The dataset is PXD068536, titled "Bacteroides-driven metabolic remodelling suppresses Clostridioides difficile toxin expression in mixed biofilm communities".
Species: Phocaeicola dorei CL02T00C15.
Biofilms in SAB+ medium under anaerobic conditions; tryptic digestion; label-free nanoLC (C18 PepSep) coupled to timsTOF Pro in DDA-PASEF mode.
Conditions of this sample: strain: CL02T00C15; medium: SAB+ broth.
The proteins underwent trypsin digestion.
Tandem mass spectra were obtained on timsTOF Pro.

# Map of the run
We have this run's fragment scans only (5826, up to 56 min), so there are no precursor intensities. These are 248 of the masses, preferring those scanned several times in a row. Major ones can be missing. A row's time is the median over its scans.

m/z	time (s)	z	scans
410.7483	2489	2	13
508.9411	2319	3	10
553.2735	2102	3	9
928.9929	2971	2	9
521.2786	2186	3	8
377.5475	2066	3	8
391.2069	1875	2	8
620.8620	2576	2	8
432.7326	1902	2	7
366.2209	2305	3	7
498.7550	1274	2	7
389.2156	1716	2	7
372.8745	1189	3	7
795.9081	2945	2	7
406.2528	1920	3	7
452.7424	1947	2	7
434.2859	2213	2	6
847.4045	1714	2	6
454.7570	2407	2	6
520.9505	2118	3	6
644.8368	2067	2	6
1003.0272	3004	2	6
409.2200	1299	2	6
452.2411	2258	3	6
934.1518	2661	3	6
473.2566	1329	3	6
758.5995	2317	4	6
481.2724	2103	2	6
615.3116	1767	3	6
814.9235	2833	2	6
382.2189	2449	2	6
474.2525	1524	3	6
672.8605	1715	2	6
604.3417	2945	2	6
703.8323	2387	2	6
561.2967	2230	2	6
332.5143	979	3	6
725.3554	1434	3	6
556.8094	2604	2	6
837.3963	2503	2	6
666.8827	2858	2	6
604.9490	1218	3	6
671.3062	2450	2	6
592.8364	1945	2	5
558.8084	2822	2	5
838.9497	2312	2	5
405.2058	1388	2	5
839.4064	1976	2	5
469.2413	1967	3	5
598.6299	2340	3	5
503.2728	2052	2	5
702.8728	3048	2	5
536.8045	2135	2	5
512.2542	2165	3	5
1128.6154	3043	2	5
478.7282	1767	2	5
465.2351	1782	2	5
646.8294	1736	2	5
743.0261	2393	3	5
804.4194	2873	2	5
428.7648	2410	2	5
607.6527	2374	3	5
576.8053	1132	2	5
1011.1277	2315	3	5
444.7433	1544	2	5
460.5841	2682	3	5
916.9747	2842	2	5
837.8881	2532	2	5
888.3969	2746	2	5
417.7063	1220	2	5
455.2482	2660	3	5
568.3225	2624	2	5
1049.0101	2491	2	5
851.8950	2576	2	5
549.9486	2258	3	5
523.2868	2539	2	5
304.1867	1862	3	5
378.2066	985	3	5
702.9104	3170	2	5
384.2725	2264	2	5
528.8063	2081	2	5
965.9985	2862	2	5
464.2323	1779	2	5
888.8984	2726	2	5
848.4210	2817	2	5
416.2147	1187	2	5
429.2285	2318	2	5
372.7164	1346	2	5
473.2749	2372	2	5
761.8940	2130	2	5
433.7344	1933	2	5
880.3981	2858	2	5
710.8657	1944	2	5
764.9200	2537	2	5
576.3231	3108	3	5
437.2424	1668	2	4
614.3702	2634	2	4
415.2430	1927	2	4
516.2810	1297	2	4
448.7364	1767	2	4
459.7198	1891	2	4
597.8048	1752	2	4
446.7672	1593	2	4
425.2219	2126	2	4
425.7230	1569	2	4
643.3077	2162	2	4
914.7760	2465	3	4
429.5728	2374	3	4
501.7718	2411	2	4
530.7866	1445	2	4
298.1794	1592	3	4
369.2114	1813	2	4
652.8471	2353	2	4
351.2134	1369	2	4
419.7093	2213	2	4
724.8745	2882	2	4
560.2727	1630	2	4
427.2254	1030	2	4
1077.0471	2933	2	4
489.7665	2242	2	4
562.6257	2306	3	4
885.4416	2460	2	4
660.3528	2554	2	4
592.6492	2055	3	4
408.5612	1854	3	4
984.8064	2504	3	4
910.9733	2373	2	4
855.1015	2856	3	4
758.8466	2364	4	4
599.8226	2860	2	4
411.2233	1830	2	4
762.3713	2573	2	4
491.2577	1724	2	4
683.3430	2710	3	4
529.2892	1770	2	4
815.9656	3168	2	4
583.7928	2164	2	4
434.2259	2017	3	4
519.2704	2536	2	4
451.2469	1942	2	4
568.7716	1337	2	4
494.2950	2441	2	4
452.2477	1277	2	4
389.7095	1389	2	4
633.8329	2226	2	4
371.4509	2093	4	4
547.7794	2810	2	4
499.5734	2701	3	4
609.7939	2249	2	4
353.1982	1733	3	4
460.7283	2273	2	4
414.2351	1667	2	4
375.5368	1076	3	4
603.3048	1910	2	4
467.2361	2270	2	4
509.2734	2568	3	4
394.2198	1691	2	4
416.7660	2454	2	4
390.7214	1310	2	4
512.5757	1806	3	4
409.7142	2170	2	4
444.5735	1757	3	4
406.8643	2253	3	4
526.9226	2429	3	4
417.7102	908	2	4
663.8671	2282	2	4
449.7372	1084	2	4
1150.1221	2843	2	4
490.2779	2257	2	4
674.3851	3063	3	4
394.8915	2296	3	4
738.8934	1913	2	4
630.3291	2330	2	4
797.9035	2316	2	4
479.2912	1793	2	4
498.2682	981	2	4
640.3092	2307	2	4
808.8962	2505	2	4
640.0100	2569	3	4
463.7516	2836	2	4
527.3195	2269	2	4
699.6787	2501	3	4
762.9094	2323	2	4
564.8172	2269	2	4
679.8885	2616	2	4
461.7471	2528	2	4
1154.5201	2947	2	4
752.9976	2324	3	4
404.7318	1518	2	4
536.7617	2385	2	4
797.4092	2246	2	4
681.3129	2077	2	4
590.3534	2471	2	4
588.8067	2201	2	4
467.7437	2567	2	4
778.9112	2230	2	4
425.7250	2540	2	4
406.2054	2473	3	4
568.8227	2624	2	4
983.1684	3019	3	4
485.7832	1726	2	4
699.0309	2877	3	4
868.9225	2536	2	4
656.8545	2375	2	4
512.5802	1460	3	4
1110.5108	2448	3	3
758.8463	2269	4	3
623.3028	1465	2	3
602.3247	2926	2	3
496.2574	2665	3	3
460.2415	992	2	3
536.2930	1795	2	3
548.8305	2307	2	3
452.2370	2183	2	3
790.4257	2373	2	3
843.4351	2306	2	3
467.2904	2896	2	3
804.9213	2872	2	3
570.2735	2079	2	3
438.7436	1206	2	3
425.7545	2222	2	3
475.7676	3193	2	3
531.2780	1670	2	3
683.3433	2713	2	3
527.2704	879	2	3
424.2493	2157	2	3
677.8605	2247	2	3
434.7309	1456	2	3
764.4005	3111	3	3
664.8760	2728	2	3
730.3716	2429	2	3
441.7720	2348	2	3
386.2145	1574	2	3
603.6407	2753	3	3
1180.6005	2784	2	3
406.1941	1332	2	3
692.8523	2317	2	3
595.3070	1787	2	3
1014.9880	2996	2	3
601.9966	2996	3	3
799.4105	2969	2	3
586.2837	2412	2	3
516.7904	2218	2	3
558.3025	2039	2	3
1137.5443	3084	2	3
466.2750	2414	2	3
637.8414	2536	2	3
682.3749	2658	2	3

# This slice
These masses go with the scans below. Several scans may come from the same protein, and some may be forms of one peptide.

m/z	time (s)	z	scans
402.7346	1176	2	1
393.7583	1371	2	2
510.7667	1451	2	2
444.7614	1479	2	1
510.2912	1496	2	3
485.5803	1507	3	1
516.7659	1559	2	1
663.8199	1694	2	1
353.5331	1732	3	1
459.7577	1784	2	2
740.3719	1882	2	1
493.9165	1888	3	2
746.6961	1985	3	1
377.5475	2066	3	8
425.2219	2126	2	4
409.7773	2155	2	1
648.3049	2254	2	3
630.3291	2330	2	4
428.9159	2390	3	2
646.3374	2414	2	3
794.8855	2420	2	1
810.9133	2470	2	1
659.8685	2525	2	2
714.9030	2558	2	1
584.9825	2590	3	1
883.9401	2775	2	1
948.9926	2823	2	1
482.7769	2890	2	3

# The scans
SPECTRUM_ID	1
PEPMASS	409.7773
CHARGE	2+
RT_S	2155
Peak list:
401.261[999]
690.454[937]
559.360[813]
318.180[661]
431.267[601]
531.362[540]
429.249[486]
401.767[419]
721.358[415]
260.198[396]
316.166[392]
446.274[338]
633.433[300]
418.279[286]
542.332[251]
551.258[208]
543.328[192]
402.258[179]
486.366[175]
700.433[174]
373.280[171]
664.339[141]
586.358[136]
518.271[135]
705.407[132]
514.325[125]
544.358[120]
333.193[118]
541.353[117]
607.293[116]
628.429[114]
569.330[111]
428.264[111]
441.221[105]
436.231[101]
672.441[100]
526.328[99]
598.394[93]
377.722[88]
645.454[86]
Top candidate: KGFIILK - 99%
Protein: Do family serine endopeptidase (QNN11_11035, A0AA95KYA0)
Peak annotations: 260.198 [y2], 373.280 [y3], 486.366 [y4], 633.433 [y5], 690.454 [y6], 333.193 [b3], 446.274 [b4], 559.360 [b5], 672.441 [b6], 316.166 [b3-17], 428.264 [b4-18], 429.249 [b4-17], 541.353 [b5-18], 542.332 [b5-17], 418.279 [a4], 531.362 [a5], 401.261 [prec-17^2], 318.180 [int(GFI)], 431.267 [int(GFII)]

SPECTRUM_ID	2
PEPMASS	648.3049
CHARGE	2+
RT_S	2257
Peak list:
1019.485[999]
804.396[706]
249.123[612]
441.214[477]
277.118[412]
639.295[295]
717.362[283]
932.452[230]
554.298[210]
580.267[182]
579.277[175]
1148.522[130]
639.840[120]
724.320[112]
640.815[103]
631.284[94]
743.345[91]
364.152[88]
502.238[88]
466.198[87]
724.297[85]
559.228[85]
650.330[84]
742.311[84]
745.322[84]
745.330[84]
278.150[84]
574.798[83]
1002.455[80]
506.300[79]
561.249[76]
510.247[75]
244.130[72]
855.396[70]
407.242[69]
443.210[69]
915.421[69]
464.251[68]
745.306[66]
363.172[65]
Top candidate: FESQSYIYMK - 99%
Protein: DUF5033 domain-containing protein (E1I98_23340, A0A076IW22)
Peak annotations: 278.150 [y2], 441.214 [y3], 554.298 [y4], 717.362 [y5], 804.396 [y6], 932.452 [y7], 1019.485 [y8], 510.247 [y8^2], 1148.522 [y9], 277.118 [b2], 364.152 [b3], 742.311 [b6], 855.396 [b7], 915.421 [y7-17], 1002.455 [y8-17], 724.297 [b6-18], 249.123 [a2], 639.295 [prec-18^2]

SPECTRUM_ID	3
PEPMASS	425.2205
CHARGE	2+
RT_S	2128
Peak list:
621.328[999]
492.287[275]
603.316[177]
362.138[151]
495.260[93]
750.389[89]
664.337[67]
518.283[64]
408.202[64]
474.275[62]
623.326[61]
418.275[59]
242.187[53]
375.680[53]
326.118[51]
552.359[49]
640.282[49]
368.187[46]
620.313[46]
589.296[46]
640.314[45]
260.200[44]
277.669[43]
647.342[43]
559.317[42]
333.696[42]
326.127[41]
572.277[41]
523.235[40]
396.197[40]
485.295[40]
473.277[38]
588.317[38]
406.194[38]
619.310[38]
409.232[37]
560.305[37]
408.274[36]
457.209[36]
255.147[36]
Top candidate: DIEMTLK - 90%
Protein: Do family serine endopeptidase (QNN11_11035, A0AA95KYA0)
Peak annotations: 260.200 [y2], 492.287 [y4], 621.328 [y5], 242.187 [y2-18], 474.275 [y4-18], 603.316 [y5-18], 362.138 [int(EMT)]

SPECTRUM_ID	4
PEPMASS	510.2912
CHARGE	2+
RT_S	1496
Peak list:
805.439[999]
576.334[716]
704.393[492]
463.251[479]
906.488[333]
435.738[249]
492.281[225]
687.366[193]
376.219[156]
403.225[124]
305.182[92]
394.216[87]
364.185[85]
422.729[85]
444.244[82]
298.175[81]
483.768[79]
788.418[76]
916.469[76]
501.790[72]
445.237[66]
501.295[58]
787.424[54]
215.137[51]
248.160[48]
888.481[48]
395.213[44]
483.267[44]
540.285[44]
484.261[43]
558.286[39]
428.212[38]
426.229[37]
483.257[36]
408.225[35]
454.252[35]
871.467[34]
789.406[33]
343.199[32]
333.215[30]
Top candidate: LTTQLSAGTK - 99%
Protein: FimB/Mfa2 family fimbrial subunit (CE91St7_02460, A0AA37NHA8)
Peak annotations: 248.160 [y2], 305.182 [y3], 376.219 [y4], 463.251 [y5], 576.334 [y6], 704.393 [y7], 805.439 [y8], 403.225 [y8^2], 906.488 [y9], 215.137 [b2], 444.244 [b4], 445.237 [y5-18], 687.366 [y7-17], 787.424 [y8-18], 788.418 [y8-17], 394.216 [y8-18^2], 888.481 [y9-18], 298.175 [b3-18], 343.199 [int(TQL)]

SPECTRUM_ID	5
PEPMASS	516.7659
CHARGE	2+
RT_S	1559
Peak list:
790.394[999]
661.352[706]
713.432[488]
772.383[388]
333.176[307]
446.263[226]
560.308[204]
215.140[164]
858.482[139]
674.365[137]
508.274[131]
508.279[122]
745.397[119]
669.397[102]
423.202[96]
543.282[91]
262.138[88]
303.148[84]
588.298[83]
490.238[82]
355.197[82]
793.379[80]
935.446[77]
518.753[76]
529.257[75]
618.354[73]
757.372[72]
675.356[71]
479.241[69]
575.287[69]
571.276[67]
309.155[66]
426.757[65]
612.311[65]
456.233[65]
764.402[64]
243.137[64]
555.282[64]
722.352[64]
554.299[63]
Top candidate: EIETNLADK - 99%
Protein: Cation transporter (DWW04_09305, A0A412ZDB5)
Peak annotations: 262.138 [y2], 333.176 [y3], 446.263 [y4], 560.308 [y5], 661.352 [y6], 790.394 [y7], 243.137 [b2], 543.282 [y5-17], 772.383 [y7-18], 215.140 [a2]

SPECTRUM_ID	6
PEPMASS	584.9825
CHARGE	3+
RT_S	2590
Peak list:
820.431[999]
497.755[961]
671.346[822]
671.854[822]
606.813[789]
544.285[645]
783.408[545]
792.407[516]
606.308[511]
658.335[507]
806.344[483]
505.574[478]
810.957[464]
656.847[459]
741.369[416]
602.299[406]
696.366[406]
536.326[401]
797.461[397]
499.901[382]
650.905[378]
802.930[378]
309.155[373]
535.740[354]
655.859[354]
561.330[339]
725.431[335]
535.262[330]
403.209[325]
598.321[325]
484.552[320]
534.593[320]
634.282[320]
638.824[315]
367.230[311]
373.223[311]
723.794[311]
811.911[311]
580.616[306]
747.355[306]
Top candidate: IGQLFSITTSVESDKK - 90%
Protein: Thiol-activated cytolysin family protein (E1I98_23955, A0A0K2HGB7)
Peak annotations: 606.308 [y5], 792.407 [y7], 497.755 [y9^2], 671.346 [y12^2], 820.431 [y15^2], 783.408 [y14-17^2], 811.911 [y15-17^2]

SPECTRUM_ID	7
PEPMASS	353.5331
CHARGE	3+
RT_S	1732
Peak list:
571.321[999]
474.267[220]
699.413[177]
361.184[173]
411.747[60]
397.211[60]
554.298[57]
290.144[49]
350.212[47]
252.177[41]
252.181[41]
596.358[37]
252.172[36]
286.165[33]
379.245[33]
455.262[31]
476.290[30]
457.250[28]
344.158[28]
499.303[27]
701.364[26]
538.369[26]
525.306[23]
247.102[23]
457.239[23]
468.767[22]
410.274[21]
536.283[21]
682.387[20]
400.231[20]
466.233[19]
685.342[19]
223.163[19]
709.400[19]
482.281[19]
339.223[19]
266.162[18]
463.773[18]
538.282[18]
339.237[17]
Top candidate: MNIKPLADR selected as M+1 - 90%
Protein: Co-chaperonin GroES (groS, A0A076J271)
Peak annotations: 290.144 [y2], 361.184 [y3], 474.267 [y4], 571.321 [y5], 286.165 [y5^2], 699.413 [y6], 350.212 [y6^2], 463.773 [y8^2], 344.158 [y3-17], 457.239 [y4-17], 554.298 [y5-17], 682.387 [y6-17], 455.262 [y8-17^2], 339.237 [int(IKP)], 397.211 [int(PLAD)], 410.274 [int(KPLA)]

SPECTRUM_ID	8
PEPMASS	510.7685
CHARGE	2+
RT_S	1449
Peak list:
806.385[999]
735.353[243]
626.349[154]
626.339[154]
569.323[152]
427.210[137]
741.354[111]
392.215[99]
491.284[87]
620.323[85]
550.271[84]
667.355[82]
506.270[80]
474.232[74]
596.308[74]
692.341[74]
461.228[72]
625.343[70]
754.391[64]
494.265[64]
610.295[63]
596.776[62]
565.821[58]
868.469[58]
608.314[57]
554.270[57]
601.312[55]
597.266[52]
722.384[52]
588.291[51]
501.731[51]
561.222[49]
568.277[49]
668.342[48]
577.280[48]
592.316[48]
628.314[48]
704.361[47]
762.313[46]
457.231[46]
Top candidate: TIADEVGTSK - 99%
Protein: Peptidase M75 (GKD17_08510, A0A858XLF7)
Peak annotations: 392.215 [y4], 491.284 [y5], 620.323 [y6], 735.353 [y7], 806.385 [y8]

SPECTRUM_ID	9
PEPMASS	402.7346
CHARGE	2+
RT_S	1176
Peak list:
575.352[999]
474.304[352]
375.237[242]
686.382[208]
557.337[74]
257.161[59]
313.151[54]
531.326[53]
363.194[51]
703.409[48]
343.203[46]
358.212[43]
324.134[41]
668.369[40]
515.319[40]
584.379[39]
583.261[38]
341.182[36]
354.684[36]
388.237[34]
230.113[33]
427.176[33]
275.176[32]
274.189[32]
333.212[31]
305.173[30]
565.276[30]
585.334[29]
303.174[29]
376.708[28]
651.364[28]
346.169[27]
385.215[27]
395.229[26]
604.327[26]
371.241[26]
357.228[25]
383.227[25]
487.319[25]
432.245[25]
Top candidate: TQTVTVR - 99%
Protein: Do family serine endopeptidase (QNN11_11035, A0AA95KYA0)
Peak annotations: 274.189 [y2], 375.237 [y3], 474.304 [y4], 575.352 [y5], 703.409 [y6], 230.113 [b2], 257.161 [y2-17], 357.228 [y3-18], 358.212 [y3-17], 557.337 [y5-18], 686.382 [y6-17], 343.203 [y6-18^2], 313.151 [b3-18]

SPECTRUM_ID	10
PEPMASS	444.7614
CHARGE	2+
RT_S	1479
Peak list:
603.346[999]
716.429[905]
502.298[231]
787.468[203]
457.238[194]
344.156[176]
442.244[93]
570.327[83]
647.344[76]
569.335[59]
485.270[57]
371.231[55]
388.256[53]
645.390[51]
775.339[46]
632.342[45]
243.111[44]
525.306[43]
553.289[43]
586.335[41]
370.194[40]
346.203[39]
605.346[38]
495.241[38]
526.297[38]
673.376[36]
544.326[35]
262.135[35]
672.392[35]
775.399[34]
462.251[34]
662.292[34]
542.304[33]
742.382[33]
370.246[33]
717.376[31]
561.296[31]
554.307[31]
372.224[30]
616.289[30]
Top candidate: TAITNQIK - 99%
Protein: DUF4476 domain-containing protein (CE91St7_41070, A0A076IUM6)
Peak annotations: 388.256 [y3], 502.298 [y4], 603.346 [y5], 716.429 [y6], 787.468 [y7], 370.246 [y3-18], 371.231 [y3-17], 485.270 [y4-17], 243.111 [int(NQ)], 344.156 [int(TNQ)], 457.238 [int(ITNQ)]

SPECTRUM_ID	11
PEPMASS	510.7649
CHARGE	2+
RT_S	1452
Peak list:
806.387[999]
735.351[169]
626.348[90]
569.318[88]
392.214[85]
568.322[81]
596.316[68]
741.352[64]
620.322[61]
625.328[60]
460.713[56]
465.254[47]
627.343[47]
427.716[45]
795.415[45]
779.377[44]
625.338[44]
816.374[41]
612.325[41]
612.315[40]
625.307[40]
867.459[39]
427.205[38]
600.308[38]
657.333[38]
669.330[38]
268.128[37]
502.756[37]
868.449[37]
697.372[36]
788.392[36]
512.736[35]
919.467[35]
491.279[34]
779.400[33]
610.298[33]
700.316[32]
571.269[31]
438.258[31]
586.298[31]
The same precursor as scan 8 and at about the same time. The peaks in common include scan 8's y4, y5, y6, y7 and y8.
Top candidate: TIADEVGTSK - 99%
Protein: Peptidase M75 (GKD17_08510, A0A858XLF7)
Peak annotations: 392.214 [y4], 491.279 [y5], 620.322 [y6], 735.351 [y7], 806.387 [y8], 919.467 [y9]

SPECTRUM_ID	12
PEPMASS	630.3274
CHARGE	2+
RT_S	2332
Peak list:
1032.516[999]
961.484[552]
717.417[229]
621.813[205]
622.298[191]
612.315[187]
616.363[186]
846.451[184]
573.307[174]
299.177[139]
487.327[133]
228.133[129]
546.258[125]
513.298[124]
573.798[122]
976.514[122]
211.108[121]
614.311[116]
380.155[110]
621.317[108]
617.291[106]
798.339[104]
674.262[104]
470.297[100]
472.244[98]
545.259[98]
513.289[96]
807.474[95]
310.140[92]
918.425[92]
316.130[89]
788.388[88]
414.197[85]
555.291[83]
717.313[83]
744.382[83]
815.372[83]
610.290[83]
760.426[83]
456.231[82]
Top candidate: NLADETEQLVK - 99%
Protein: Peptidase M75 (GKD17_08510, A0A858XLF7)
Peak annotations: 487.327 [y4], 616.363 [y5], 717.417 [y6], 846.451 [y7], 961.484 [y8], 1032.516 [y9], 573.307 [y10^2], 228.133 [b2], 299.177 [b3], 414.197 [b4], 470.297 [y4-17], 472.244 [y8-18^2], 211.108 [b2-17], 621.317 [prec-18^2], 621.813 [prec-17^2]

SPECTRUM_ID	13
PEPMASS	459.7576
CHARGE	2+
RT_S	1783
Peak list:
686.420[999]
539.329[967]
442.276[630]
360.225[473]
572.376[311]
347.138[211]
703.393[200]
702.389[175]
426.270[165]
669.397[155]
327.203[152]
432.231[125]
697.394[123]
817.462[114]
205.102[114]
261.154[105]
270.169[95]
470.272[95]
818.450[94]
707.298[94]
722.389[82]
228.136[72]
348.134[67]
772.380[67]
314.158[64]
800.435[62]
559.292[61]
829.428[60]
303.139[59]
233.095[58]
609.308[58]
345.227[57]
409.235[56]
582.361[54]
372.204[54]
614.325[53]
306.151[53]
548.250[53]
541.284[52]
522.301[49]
Top candidate: TMNIVVNK - 99%
Protein: Aminopeptidase (CE91St7_24090, A0AA37NMY9)
Peak annotations: 261.154 [y2], 360.225 [y3], 572.376 [y5], 686.420 [y6], 817.462 [y7], 409.235 [y7^2], 233.095 [b2], 347.138 [b3], 559.292 [b5], 669.397 [y6-17], 800.435 [y7-17], 541.284 [b5-18], 205.102 [a2], 228.136 [int(NI)], 327.203 [int(NIV)], 426.270 [int(NIVV)]

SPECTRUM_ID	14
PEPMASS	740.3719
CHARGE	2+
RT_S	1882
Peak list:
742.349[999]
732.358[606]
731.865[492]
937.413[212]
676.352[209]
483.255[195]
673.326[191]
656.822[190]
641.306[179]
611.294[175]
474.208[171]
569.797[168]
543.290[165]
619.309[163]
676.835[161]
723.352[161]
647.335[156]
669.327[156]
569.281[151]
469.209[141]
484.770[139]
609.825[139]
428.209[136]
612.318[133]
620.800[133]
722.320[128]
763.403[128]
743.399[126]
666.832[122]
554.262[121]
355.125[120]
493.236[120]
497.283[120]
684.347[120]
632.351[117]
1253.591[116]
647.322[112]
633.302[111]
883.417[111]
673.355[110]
Top candidate: LQTDNNHNPLWK - 60%
Protein: Aminopeptidase (CE91St7_24090, A0AA37NMY9), if the peptide is right
Peak annotations: 569.281 [y9^2], 937.413 [b8], 469.209 [b8^2], 611.294 [y10-17^2], 554.262 [b5-18], 731.865 [prec-17^2]

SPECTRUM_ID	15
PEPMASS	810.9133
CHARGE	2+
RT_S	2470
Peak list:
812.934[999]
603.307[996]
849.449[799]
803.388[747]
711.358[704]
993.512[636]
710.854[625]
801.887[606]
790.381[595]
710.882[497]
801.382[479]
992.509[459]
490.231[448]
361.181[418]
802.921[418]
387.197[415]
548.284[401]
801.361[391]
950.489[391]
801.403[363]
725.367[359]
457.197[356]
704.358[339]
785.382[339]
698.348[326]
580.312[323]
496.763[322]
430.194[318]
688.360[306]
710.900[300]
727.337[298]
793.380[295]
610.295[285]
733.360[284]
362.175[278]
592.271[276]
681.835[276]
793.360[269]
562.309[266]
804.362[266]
Top candidate: unknown

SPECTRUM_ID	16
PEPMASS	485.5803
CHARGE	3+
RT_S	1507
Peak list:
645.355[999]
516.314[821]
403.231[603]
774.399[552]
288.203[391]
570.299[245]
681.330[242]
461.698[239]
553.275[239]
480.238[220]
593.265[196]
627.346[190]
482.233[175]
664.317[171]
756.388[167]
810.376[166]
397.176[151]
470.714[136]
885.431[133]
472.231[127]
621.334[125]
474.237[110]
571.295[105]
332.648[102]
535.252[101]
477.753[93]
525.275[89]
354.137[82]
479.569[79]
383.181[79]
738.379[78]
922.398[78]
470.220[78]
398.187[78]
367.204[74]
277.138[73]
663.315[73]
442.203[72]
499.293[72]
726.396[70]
Top candidate: KHTDAQEELDIR - 99%
Protein: DUF5033 domain-containing protein (E1I98_23340, A0A076IW22)
Peak annotations: 288.203 [y2], 403.231 [y3], 516.314 [y4], 645.355 [y5], 774.399 [y6], 367.204 [b3], 482.233 [b4], 553.275 [b5], 277.138 [b5^2], 681.330 [b6], 810.376 [b7], 499.293 [y4-17], 627.346 [y5-18], 756.388 [y6-18], 885.431 [y7-17], 663.315 [b6-18], 397.176 [b7-17^2], 922.398 [b8-17], 461.698 [b8-17^2], 525.275 [a5], 479.569 [prec-18^3]

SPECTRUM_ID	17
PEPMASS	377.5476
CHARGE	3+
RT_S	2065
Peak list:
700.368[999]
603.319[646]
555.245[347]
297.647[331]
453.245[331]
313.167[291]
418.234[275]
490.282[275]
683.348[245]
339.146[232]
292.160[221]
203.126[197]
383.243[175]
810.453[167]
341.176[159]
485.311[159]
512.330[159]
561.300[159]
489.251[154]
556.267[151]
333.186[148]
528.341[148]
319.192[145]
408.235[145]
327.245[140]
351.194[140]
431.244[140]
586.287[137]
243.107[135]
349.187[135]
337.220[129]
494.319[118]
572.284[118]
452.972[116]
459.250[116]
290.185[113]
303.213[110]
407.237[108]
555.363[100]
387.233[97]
Top candidate: FGLIPNADRK - 99%
Protein: FimB/Mfa2 family fimbrial subunit (CE91St7_02460, A0AA37NHA8)
Peak annotations: 303.213 [y2], 418.234 [y3], 603.319 [y5], 700.368 [y6], 407.237 [y7^2], 586.287 [y5-17], 683.348 [y6-17], 290.185 [a3]

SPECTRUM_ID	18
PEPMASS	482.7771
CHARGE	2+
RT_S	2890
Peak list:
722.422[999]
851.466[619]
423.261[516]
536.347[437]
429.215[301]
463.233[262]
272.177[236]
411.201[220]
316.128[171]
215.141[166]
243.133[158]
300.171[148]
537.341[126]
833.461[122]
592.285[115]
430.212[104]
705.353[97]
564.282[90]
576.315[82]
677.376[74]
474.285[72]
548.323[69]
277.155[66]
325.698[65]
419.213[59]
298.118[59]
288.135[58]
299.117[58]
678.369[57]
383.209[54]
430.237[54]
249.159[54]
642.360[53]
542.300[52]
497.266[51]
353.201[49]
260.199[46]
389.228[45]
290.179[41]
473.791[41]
Top candidate: IEWIYLK - 99%
Protein: DUF4348 domain-containing protein (FSA04_05765, A0A5C6KI75)
Peak annotations: 260.199 [y2], 423.261 [y3], 536.347 [y4], 722.422 [y5], 851.466 [y6], 243.133 [b2], 429.215 [b3], 542.300 [b4], 705.353 [b5], 353.201 [y5-17^2], 833.461 [y6-18], 411.201 [b3-18], 215.141 [a2], 249.159 [int(IY-28)], 272.177 [int(WI-28)], 277.155 [int(IY)], 288.135 [int(EW-28)], 298.118 [int(EW-18)], 300.171 [int(WI)], 316.128 [int(EW)], 463.233 [int(WIY)], 576.315 [int(WIYL)]

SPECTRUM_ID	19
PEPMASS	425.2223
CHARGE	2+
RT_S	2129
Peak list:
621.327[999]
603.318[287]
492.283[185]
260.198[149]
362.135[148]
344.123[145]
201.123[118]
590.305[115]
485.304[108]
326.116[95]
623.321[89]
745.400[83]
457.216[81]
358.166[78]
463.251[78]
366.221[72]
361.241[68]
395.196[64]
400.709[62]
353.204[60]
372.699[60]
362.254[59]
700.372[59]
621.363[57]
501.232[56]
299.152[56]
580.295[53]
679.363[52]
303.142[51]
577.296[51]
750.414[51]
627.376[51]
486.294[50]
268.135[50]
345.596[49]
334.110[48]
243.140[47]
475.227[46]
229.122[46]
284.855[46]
Same precursor as scan 3 and at about the same time. Recurring here: that scan's y2, y4 and y5.
Top candidate: DIEMTLK - 95%
Protein: Do family serine endopeptidase (QNN11_11035, A0AA95KYA0)
Peak annotations: 260.198 [y2], 361.241 [y3], 492.283 [y4], 621.327 [y5], 229.122 [b2], 358.166 [b3], 603.318 [y5-18], 201.123 [a2], 475.227 [int(IEMT)]

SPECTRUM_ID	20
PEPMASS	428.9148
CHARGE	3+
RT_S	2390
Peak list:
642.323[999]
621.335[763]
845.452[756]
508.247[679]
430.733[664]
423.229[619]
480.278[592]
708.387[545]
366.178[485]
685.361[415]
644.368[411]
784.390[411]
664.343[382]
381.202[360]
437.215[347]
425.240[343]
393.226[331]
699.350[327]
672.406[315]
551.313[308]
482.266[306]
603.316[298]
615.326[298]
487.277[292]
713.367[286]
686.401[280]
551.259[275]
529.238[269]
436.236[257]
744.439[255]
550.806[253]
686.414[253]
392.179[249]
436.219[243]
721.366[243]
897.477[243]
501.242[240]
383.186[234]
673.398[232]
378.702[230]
Top candidate: AIAAIHDIYLGK - 90%
Protein: Aminopeptidase (CE91St7_24090, A0AA37NMY9)
Peak annotations: 480.278 [y4], 708.387 [y6], 845.452 [y7], 423.229 [y7^2], 550.806 [y10^2], 551.313 [y10^2+i]

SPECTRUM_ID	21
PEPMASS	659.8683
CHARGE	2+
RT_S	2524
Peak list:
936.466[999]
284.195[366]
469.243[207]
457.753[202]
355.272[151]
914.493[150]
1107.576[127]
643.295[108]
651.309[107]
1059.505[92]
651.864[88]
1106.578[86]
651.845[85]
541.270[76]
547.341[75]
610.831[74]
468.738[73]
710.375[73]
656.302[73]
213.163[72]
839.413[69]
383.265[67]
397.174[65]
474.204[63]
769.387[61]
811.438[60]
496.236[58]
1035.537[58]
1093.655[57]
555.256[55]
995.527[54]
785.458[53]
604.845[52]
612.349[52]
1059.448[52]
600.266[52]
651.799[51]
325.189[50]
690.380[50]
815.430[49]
Top candidate: VLAVPESTVEFK - 90%
Protein: Efflux RND transporter periplasmic adaptor subunit (F2Z07_19045, A0A5C6LH79)
Peak annotations: 710.375 [y6], 839.413 [y7], 936.466 [y8], 468.738 [y8^2], 1035.537 [y9], 1106.578 [y10], 213.163 [b2], 284.195 [b3], 383.265 [b4], 355.272 [a4], 643.295 [int(PESTVE)]

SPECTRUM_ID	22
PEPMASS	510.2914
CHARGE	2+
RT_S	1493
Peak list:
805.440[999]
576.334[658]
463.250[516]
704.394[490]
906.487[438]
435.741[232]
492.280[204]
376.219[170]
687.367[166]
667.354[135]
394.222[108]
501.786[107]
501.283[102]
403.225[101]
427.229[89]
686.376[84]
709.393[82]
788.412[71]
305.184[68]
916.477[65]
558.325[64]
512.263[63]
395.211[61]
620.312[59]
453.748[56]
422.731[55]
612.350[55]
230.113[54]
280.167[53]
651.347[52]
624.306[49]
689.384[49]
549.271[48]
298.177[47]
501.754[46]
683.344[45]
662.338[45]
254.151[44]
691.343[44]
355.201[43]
Same precursor as scan 4 and at about the same time. The peaks in common include that scan's y3, y4, y5, y6, y7, y8, y8^2 and y9.
Top candidate: LTTQLSAGTK - 99%
Protein: FimB/Mfa2 family fimbrial subunit (CE91St7_02460, A0AA37NHA8)
Peak annotations: 305.184 [y3], 376.219 [y4], 463.250 [y5], 576.334 [y6], 704.394 [y7], 805.440 [y8], 403.225 [y8^2], 906.487 [y9], 453.748 [y9^2], 558.325 [y6-18], 686.376 [y7-18], 687.367 [y7-17], 788.412 [y8-17], 394.222 [y8-18^2], 298.177 [b3-18], 501.283 [prec-18^2], 230.113 [int(TQ)], 501.786 [prec-18^2+i]

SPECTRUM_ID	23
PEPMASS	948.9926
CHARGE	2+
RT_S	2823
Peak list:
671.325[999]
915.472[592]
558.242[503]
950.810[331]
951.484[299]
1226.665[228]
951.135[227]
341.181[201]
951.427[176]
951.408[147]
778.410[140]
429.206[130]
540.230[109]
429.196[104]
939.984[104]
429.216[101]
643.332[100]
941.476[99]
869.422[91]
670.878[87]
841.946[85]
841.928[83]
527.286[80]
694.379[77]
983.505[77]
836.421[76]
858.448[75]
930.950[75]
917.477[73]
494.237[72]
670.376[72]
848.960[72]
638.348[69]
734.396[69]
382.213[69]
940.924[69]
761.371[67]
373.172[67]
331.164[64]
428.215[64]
Top candidate: IEADELPTIPVGDSEALK - 90%
Protein: Do family serine endopeptidase (QNN11_11035, A0AA95KYA0)
Peak annotations: 915.472 [y9], 1226.665 [y12], 670.376 [y13^2], 429.196 [b4], 558.242 [b5], 671.325 [b6], 869.422 [b8], 540.230 [b5-18], 643.332 [a6], 939.984 [prec-18^2], 670.878 [y13^2+i]

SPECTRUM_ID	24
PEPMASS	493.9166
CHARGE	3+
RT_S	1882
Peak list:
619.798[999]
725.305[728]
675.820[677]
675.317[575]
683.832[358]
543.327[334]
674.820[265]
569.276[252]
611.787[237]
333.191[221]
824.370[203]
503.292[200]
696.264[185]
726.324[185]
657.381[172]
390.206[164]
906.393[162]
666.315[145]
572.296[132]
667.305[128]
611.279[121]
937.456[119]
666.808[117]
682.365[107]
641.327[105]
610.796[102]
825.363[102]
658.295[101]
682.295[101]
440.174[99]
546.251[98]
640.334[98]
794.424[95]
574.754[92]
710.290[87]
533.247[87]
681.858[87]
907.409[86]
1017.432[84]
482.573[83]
Top candidate: LQTDNNHNPLWK - 99%
Protein: Aminopeptidase (CE91St7_24090, A0AA37NMY9)
Peak annotations: 333.191 [y2], 543.327 [y4], 657.381 [y5], 794.424 [y6], 569.276 [y9^2], 619.798 [y10^2], 683.832 [y11^2], 667.305 [b11^2], 640.334 [y5-17], 610.796 [y10-18^2], 611.279 [y10-17^2], 674.820 [y11-18^2], 675.317 [y11-17^2], 1017.432 [b9-17], 675.820 [y11-17^2+i]

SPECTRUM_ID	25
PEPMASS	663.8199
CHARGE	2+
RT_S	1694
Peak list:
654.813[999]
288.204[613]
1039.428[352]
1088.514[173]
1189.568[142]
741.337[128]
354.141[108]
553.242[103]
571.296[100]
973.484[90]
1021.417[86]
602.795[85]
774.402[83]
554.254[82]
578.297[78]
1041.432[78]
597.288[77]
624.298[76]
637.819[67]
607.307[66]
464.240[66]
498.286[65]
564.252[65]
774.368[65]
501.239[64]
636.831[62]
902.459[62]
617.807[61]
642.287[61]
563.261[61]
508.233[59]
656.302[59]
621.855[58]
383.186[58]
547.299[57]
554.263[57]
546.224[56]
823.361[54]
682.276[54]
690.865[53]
Against scan 16, the neutral mass is about 128.09 Da lighter. Shared peaks include that scan's y2 and y6. Moved by the same mass: that scan's b4 to 354.141 (b3 here), b6 to 553.242 (b5 here), b7 to 682.276 (b6 here).
Top candidate: HTDAQEELDIR - 99%
Protein: DUF5033 domain-containing protein (E1I98_23340, A0A076IW22)
Peak annotations: 288.204 [y2], 774.402 [y6], 902.459 [y7], 973.484 [y8], 1088.514 [y9], 1189.568 [y10], 354.141 [b3], 553.242 [b5], 682.276 [b6], 1039.428 [b9], 1021.417 [b9-18], 654.813 [prec-18^2]

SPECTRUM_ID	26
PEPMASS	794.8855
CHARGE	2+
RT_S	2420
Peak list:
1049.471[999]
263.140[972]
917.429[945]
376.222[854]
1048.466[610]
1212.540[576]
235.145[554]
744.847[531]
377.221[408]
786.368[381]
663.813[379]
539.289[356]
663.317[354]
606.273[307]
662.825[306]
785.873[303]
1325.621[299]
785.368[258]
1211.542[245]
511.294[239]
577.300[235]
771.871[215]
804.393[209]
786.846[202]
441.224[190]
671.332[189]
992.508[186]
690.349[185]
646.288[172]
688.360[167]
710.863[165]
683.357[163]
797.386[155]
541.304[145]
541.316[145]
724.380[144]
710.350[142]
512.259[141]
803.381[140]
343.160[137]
Top candidate: no confident match
Some peaks fit a peptide that may have been co-isolated: VYLYMNDNENALK, 2+, precursor 793.88. Ions: 263.140 [b2], 376.222 [b3], 539.289 [b4], 688.360 [y6], 917.429 [y8], 1048.466 [y9], 1211.542 [y10]

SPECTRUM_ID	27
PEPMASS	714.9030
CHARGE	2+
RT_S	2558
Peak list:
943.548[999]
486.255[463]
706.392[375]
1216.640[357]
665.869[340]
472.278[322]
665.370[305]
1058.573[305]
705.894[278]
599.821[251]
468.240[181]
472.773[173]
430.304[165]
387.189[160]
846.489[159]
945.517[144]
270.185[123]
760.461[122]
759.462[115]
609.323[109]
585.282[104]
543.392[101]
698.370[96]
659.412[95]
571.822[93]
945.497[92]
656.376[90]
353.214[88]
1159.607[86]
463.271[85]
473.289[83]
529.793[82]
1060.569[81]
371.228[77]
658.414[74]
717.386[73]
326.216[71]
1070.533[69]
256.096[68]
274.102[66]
Top candidate: VIGTDPSTDLALVK - 99%
Protein: Do family serine endopeptidase (QNN11_11035, A0AA95KYA0)
Peak annotations: 430.304 [y4], 543.392 [y5], 658.414 [y6], 759.462 [y7], 846.489 [y8], 943.548 [y9], 472.278 [y9^2], 1058.573 [y10], 529.793 [y10^2], 1159.607 [y11], 1216.640 [y12], 665.370 [y13^2], 270.185 [b3], 371.228 [b4], 486.255 [b5], 1070.533 [b11], 463.271 [y9-18^2], 599.821 [y12-18^2], 353.214 [b4-18], 468.240 [b5-18], 705.894 [prec-18^2], 706.392 [prec-17^2], 274.102 [int(GTD)], 387.189 [int(IGTD)], 665.869 [y13^2+i]

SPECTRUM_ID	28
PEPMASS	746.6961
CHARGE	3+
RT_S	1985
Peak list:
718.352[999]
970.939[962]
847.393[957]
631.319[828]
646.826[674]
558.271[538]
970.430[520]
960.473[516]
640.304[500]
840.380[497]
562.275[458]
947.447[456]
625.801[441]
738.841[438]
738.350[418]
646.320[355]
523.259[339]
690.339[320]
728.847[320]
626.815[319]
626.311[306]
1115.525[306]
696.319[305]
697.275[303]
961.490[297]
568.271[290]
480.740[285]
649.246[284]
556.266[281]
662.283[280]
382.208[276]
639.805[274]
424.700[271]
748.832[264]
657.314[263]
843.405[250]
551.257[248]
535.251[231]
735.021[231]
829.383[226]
Top candidate: IGKPYSGEDPAYIESPYSHK - 90%
Protein: Peptidase M75 (GKD17_08510, A0A858XLF7)
Peak annotations: 631.319 [y5], 718.352 [y6], 847.393 [y7], 960.473 [y8], 480.740 [y8^2], 562.275 [y9^2], 646.320 [y11^2], 840.380 [y15^2], 970.430 [y17^2], 947.447 [b9], 1115.525 [b11], 558.271 [b11^2], 639.805 [b12^2], 829.383 [y7-18], 649.246 [int(PYSGED)], 970.939 [y17^2+i]

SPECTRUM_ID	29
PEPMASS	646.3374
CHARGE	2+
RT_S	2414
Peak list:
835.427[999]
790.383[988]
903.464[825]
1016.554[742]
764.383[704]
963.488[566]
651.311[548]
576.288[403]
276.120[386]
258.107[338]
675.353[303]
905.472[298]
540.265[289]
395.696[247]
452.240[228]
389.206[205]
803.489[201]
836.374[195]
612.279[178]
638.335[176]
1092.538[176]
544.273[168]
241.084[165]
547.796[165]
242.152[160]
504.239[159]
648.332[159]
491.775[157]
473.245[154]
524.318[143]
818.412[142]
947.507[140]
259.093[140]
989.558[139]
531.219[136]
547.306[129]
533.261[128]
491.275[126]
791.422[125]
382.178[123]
Top candidate: RANYAVDLIQE - 99%
Protein: Do family serine endopeptidase (QNN11_11035, A0AA95KYA0)
Peak annotations: 276.120 [y2], 389.206 [y3], 576.288 [b5], 675.353 [b6], 790.383 [b7], 395.696 [b7^2], 903.464 [b8], 452.240 [b8^2], 1016.554 [b9], 258.107 [y2-18], 259.093 [y2-17], 242.152 [int(IQ)]

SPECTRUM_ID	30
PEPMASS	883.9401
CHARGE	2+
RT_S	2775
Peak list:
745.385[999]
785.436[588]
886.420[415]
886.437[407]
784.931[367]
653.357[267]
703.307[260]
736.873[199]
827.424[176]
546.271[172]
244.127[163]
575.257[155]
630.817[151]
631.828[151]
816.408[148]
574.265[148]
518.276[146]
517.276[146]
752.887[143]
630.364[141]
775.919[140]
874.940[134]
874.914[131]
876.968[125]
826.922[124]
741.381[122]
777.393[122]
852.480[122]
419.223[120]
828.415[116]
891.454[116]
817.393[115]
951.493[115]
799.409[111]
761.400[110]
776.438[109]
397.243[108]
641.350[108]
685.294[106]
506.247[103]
Top candidate: GGYPQAEITGYINEVR - 90%
Protein: RagB/SusD family nutrient uptake outer membrane protein (E1J06_05975, A0AAX2R2J2)
Peak annotations: 517.276 [y4], 630.364 [y5], 951.493 [y8], 745.385 [y13^2], 826.922 [y14^2], 574.265 [b6], 703.307 [b7], 736.873 [y13-17^2], 685.294 [b7-18], 546.271 [a6], 874.940 [prec-18^2], 827.424 [y14^2+i]

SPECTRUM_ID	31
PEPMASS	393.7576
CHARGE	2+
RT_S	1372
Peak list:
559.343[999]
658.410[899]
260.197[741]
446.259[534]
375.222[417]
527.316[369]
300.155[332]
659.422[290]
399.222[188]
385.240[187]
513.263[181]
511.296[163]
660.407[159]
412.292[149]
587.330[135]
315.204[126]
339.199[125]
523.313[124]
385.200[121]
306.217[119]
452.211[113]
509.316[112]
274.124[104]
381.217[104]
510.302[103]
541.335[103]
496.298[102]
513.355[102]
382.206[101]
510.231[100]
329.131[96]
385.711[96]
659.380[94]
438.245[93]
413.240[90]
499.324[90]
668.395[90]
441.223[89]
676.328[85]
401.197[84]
Top candidate: KVIADLK - 99%
Protein: Do family serine endopeptidase (QNN11_11035, A0AA95KYA0)
Peak annotations: 260.197 [y2], 375.222 [y3], 446.259 [y4], 559.343 [y5], 658.410 [y6], 412.292 [b4], 527.316 [b5], 541.335 [y5-18], 499.324 [a5], 385.240 [prec-17^2], 300.155 [int(IAD)], 399.222 [int(VIAD)], 413.240 [int(IADL)]

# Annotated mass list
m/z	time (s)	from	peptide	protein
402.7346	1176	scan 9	TQTVTVR	Do family serine endopeptidase (A0AA95KYA0)
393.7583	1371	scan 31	KVIADLK	Do family serine endopeptidase (A0AA95KYA0)
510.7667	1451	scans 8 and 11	TIADEVGTSK	Peptidase M75 (A0A858XLF7)
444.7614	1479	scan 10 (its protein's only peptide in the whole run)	TAITNQIK	DUF4476 domain-containing protein (A0A076IUM6) (rests on one peptide)
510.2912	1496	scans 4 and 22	LTTQLSAGTK	FimB/Mfa2 family fimbrial subunit (A0AA37NHA8)
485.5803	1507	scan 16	KHTDAQEELDIR	DUF5033 domain-containing protein (A0A076IW22)
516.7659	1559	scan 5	EIETNLADK	Cation transporter (A0A412ZDB5)
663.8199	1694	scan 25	HTDAQEELDIR	DUF5033 domain-containing protein (A0A076IW22)
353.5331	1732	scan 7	MNIKPLADR selected as M+1	groS
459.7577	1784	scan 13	TMNIVVNK	Aminopeptidase (A0AA37NMY9)
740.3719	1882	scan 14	LQTDNNHNPLWK (uncertain)	Aminopeptidase (A0AA37NMY9), if the peptide is right
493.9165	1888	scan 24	LQTDNNHNPLWK	Aminopeptidase (A0AA37NMY9)
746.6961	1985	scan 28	IGKPYSGEDPAYIESPYSHK	Peptidase M75 (A0A858XLF7)
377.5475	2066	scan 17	FGLIPNADRK	FimB/Mfa2 family fimbrial subunit (A0AA37NHA8)
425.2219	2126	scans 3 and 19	DIEMTLK	Do family serine endopeptidase (A0AA95KYA0)
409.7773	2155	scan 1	KGFIILK	Do family serine endopeptidase (A0AA95KYA0)
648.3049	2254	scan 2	FESQSYIYMK	DUF5033 domain-containing protein (A0A076IW22)
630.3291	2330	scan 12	NLADETEQLVK	Peptidase M75 (A0A858XLF7)
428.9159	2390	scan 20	AIAAIHDIYLGK	Aminopeptidase (A0AA37NMY9)
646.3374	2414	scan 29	RANYAVDLIQE	Do family serine endopeptidase (A0AA95KYA0)
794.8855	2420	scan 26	unknown	-
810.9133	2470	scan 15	unknown	-
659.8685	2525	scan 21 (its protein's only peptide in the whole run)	VLAVPESTVEFK	Efflux RND transporter periplasmic adaptor subunit (A0A5C6LH79) (rests on one peptide)
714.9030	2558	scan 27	VIGTDPSTDLALVK	Do family serine endopeptidase (A0AA95KYA0)
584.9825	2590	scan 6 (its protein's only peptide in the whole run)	IGQLFSITTSVESDKK	Thiol-activated cytolysin family protein (A0A0K2HGB7) (rests on one peptide)
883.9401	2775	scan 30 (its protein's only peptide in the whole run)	GGYPQAEITGYINEVR	RagB/SusD family nutrient uptake outer membrane protein (A0AAX2R2J2) (rests on one peptide)
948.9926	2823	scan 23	IEADELPTIPVGDSEALK	Do family serine endopeptidase (A0AA95KYA0)
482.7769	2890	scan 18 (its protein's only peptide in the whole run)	IEWIYLK	DUF4348 domain-containing protein (A0A5C6KI75) (rests on one peptide)

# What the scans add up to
- Scans 1, 3, 9, 19, 23, 27, 29 and 31: 7 peptides of Do family serine endopeptidase (QNN11_11035, A0AA95KYA0). These scans cover residues 87-93, 163-194, 285-291, 392-398, 453-459 and 497-507 of its 507 residues.
- Scans 2, 16 and 25: 3 peptides of DUF5033 domain-containing protein (E1I98_23340, A0A076IW22). These scans cover residues 77-88 and 160-169 of its 201 residues.
- Scans 4, 17 and 22: 2 peptides of FimB/Mfa2 family fimbrial subunit (CE91St7_02460, A0AA37NHA8). These scans cover residues 227-236 and 272-281 of its 318 residues.
- Scans 8, 11, 12 and 28: 3 peptides of Peptidase M75 (GKD17_08510, A0A858XLF7). These scans cover residues 61-71 and 268-297 of its 393 residues.
- Scans 13, 20 and 24: 3 peptides of Aminopeptidase (CE91St7_24090, A0AA37NMY9). These scans cover residues 174-185, 187-198 and 394-401 of its 415 residues. Scan 14 may belong here too.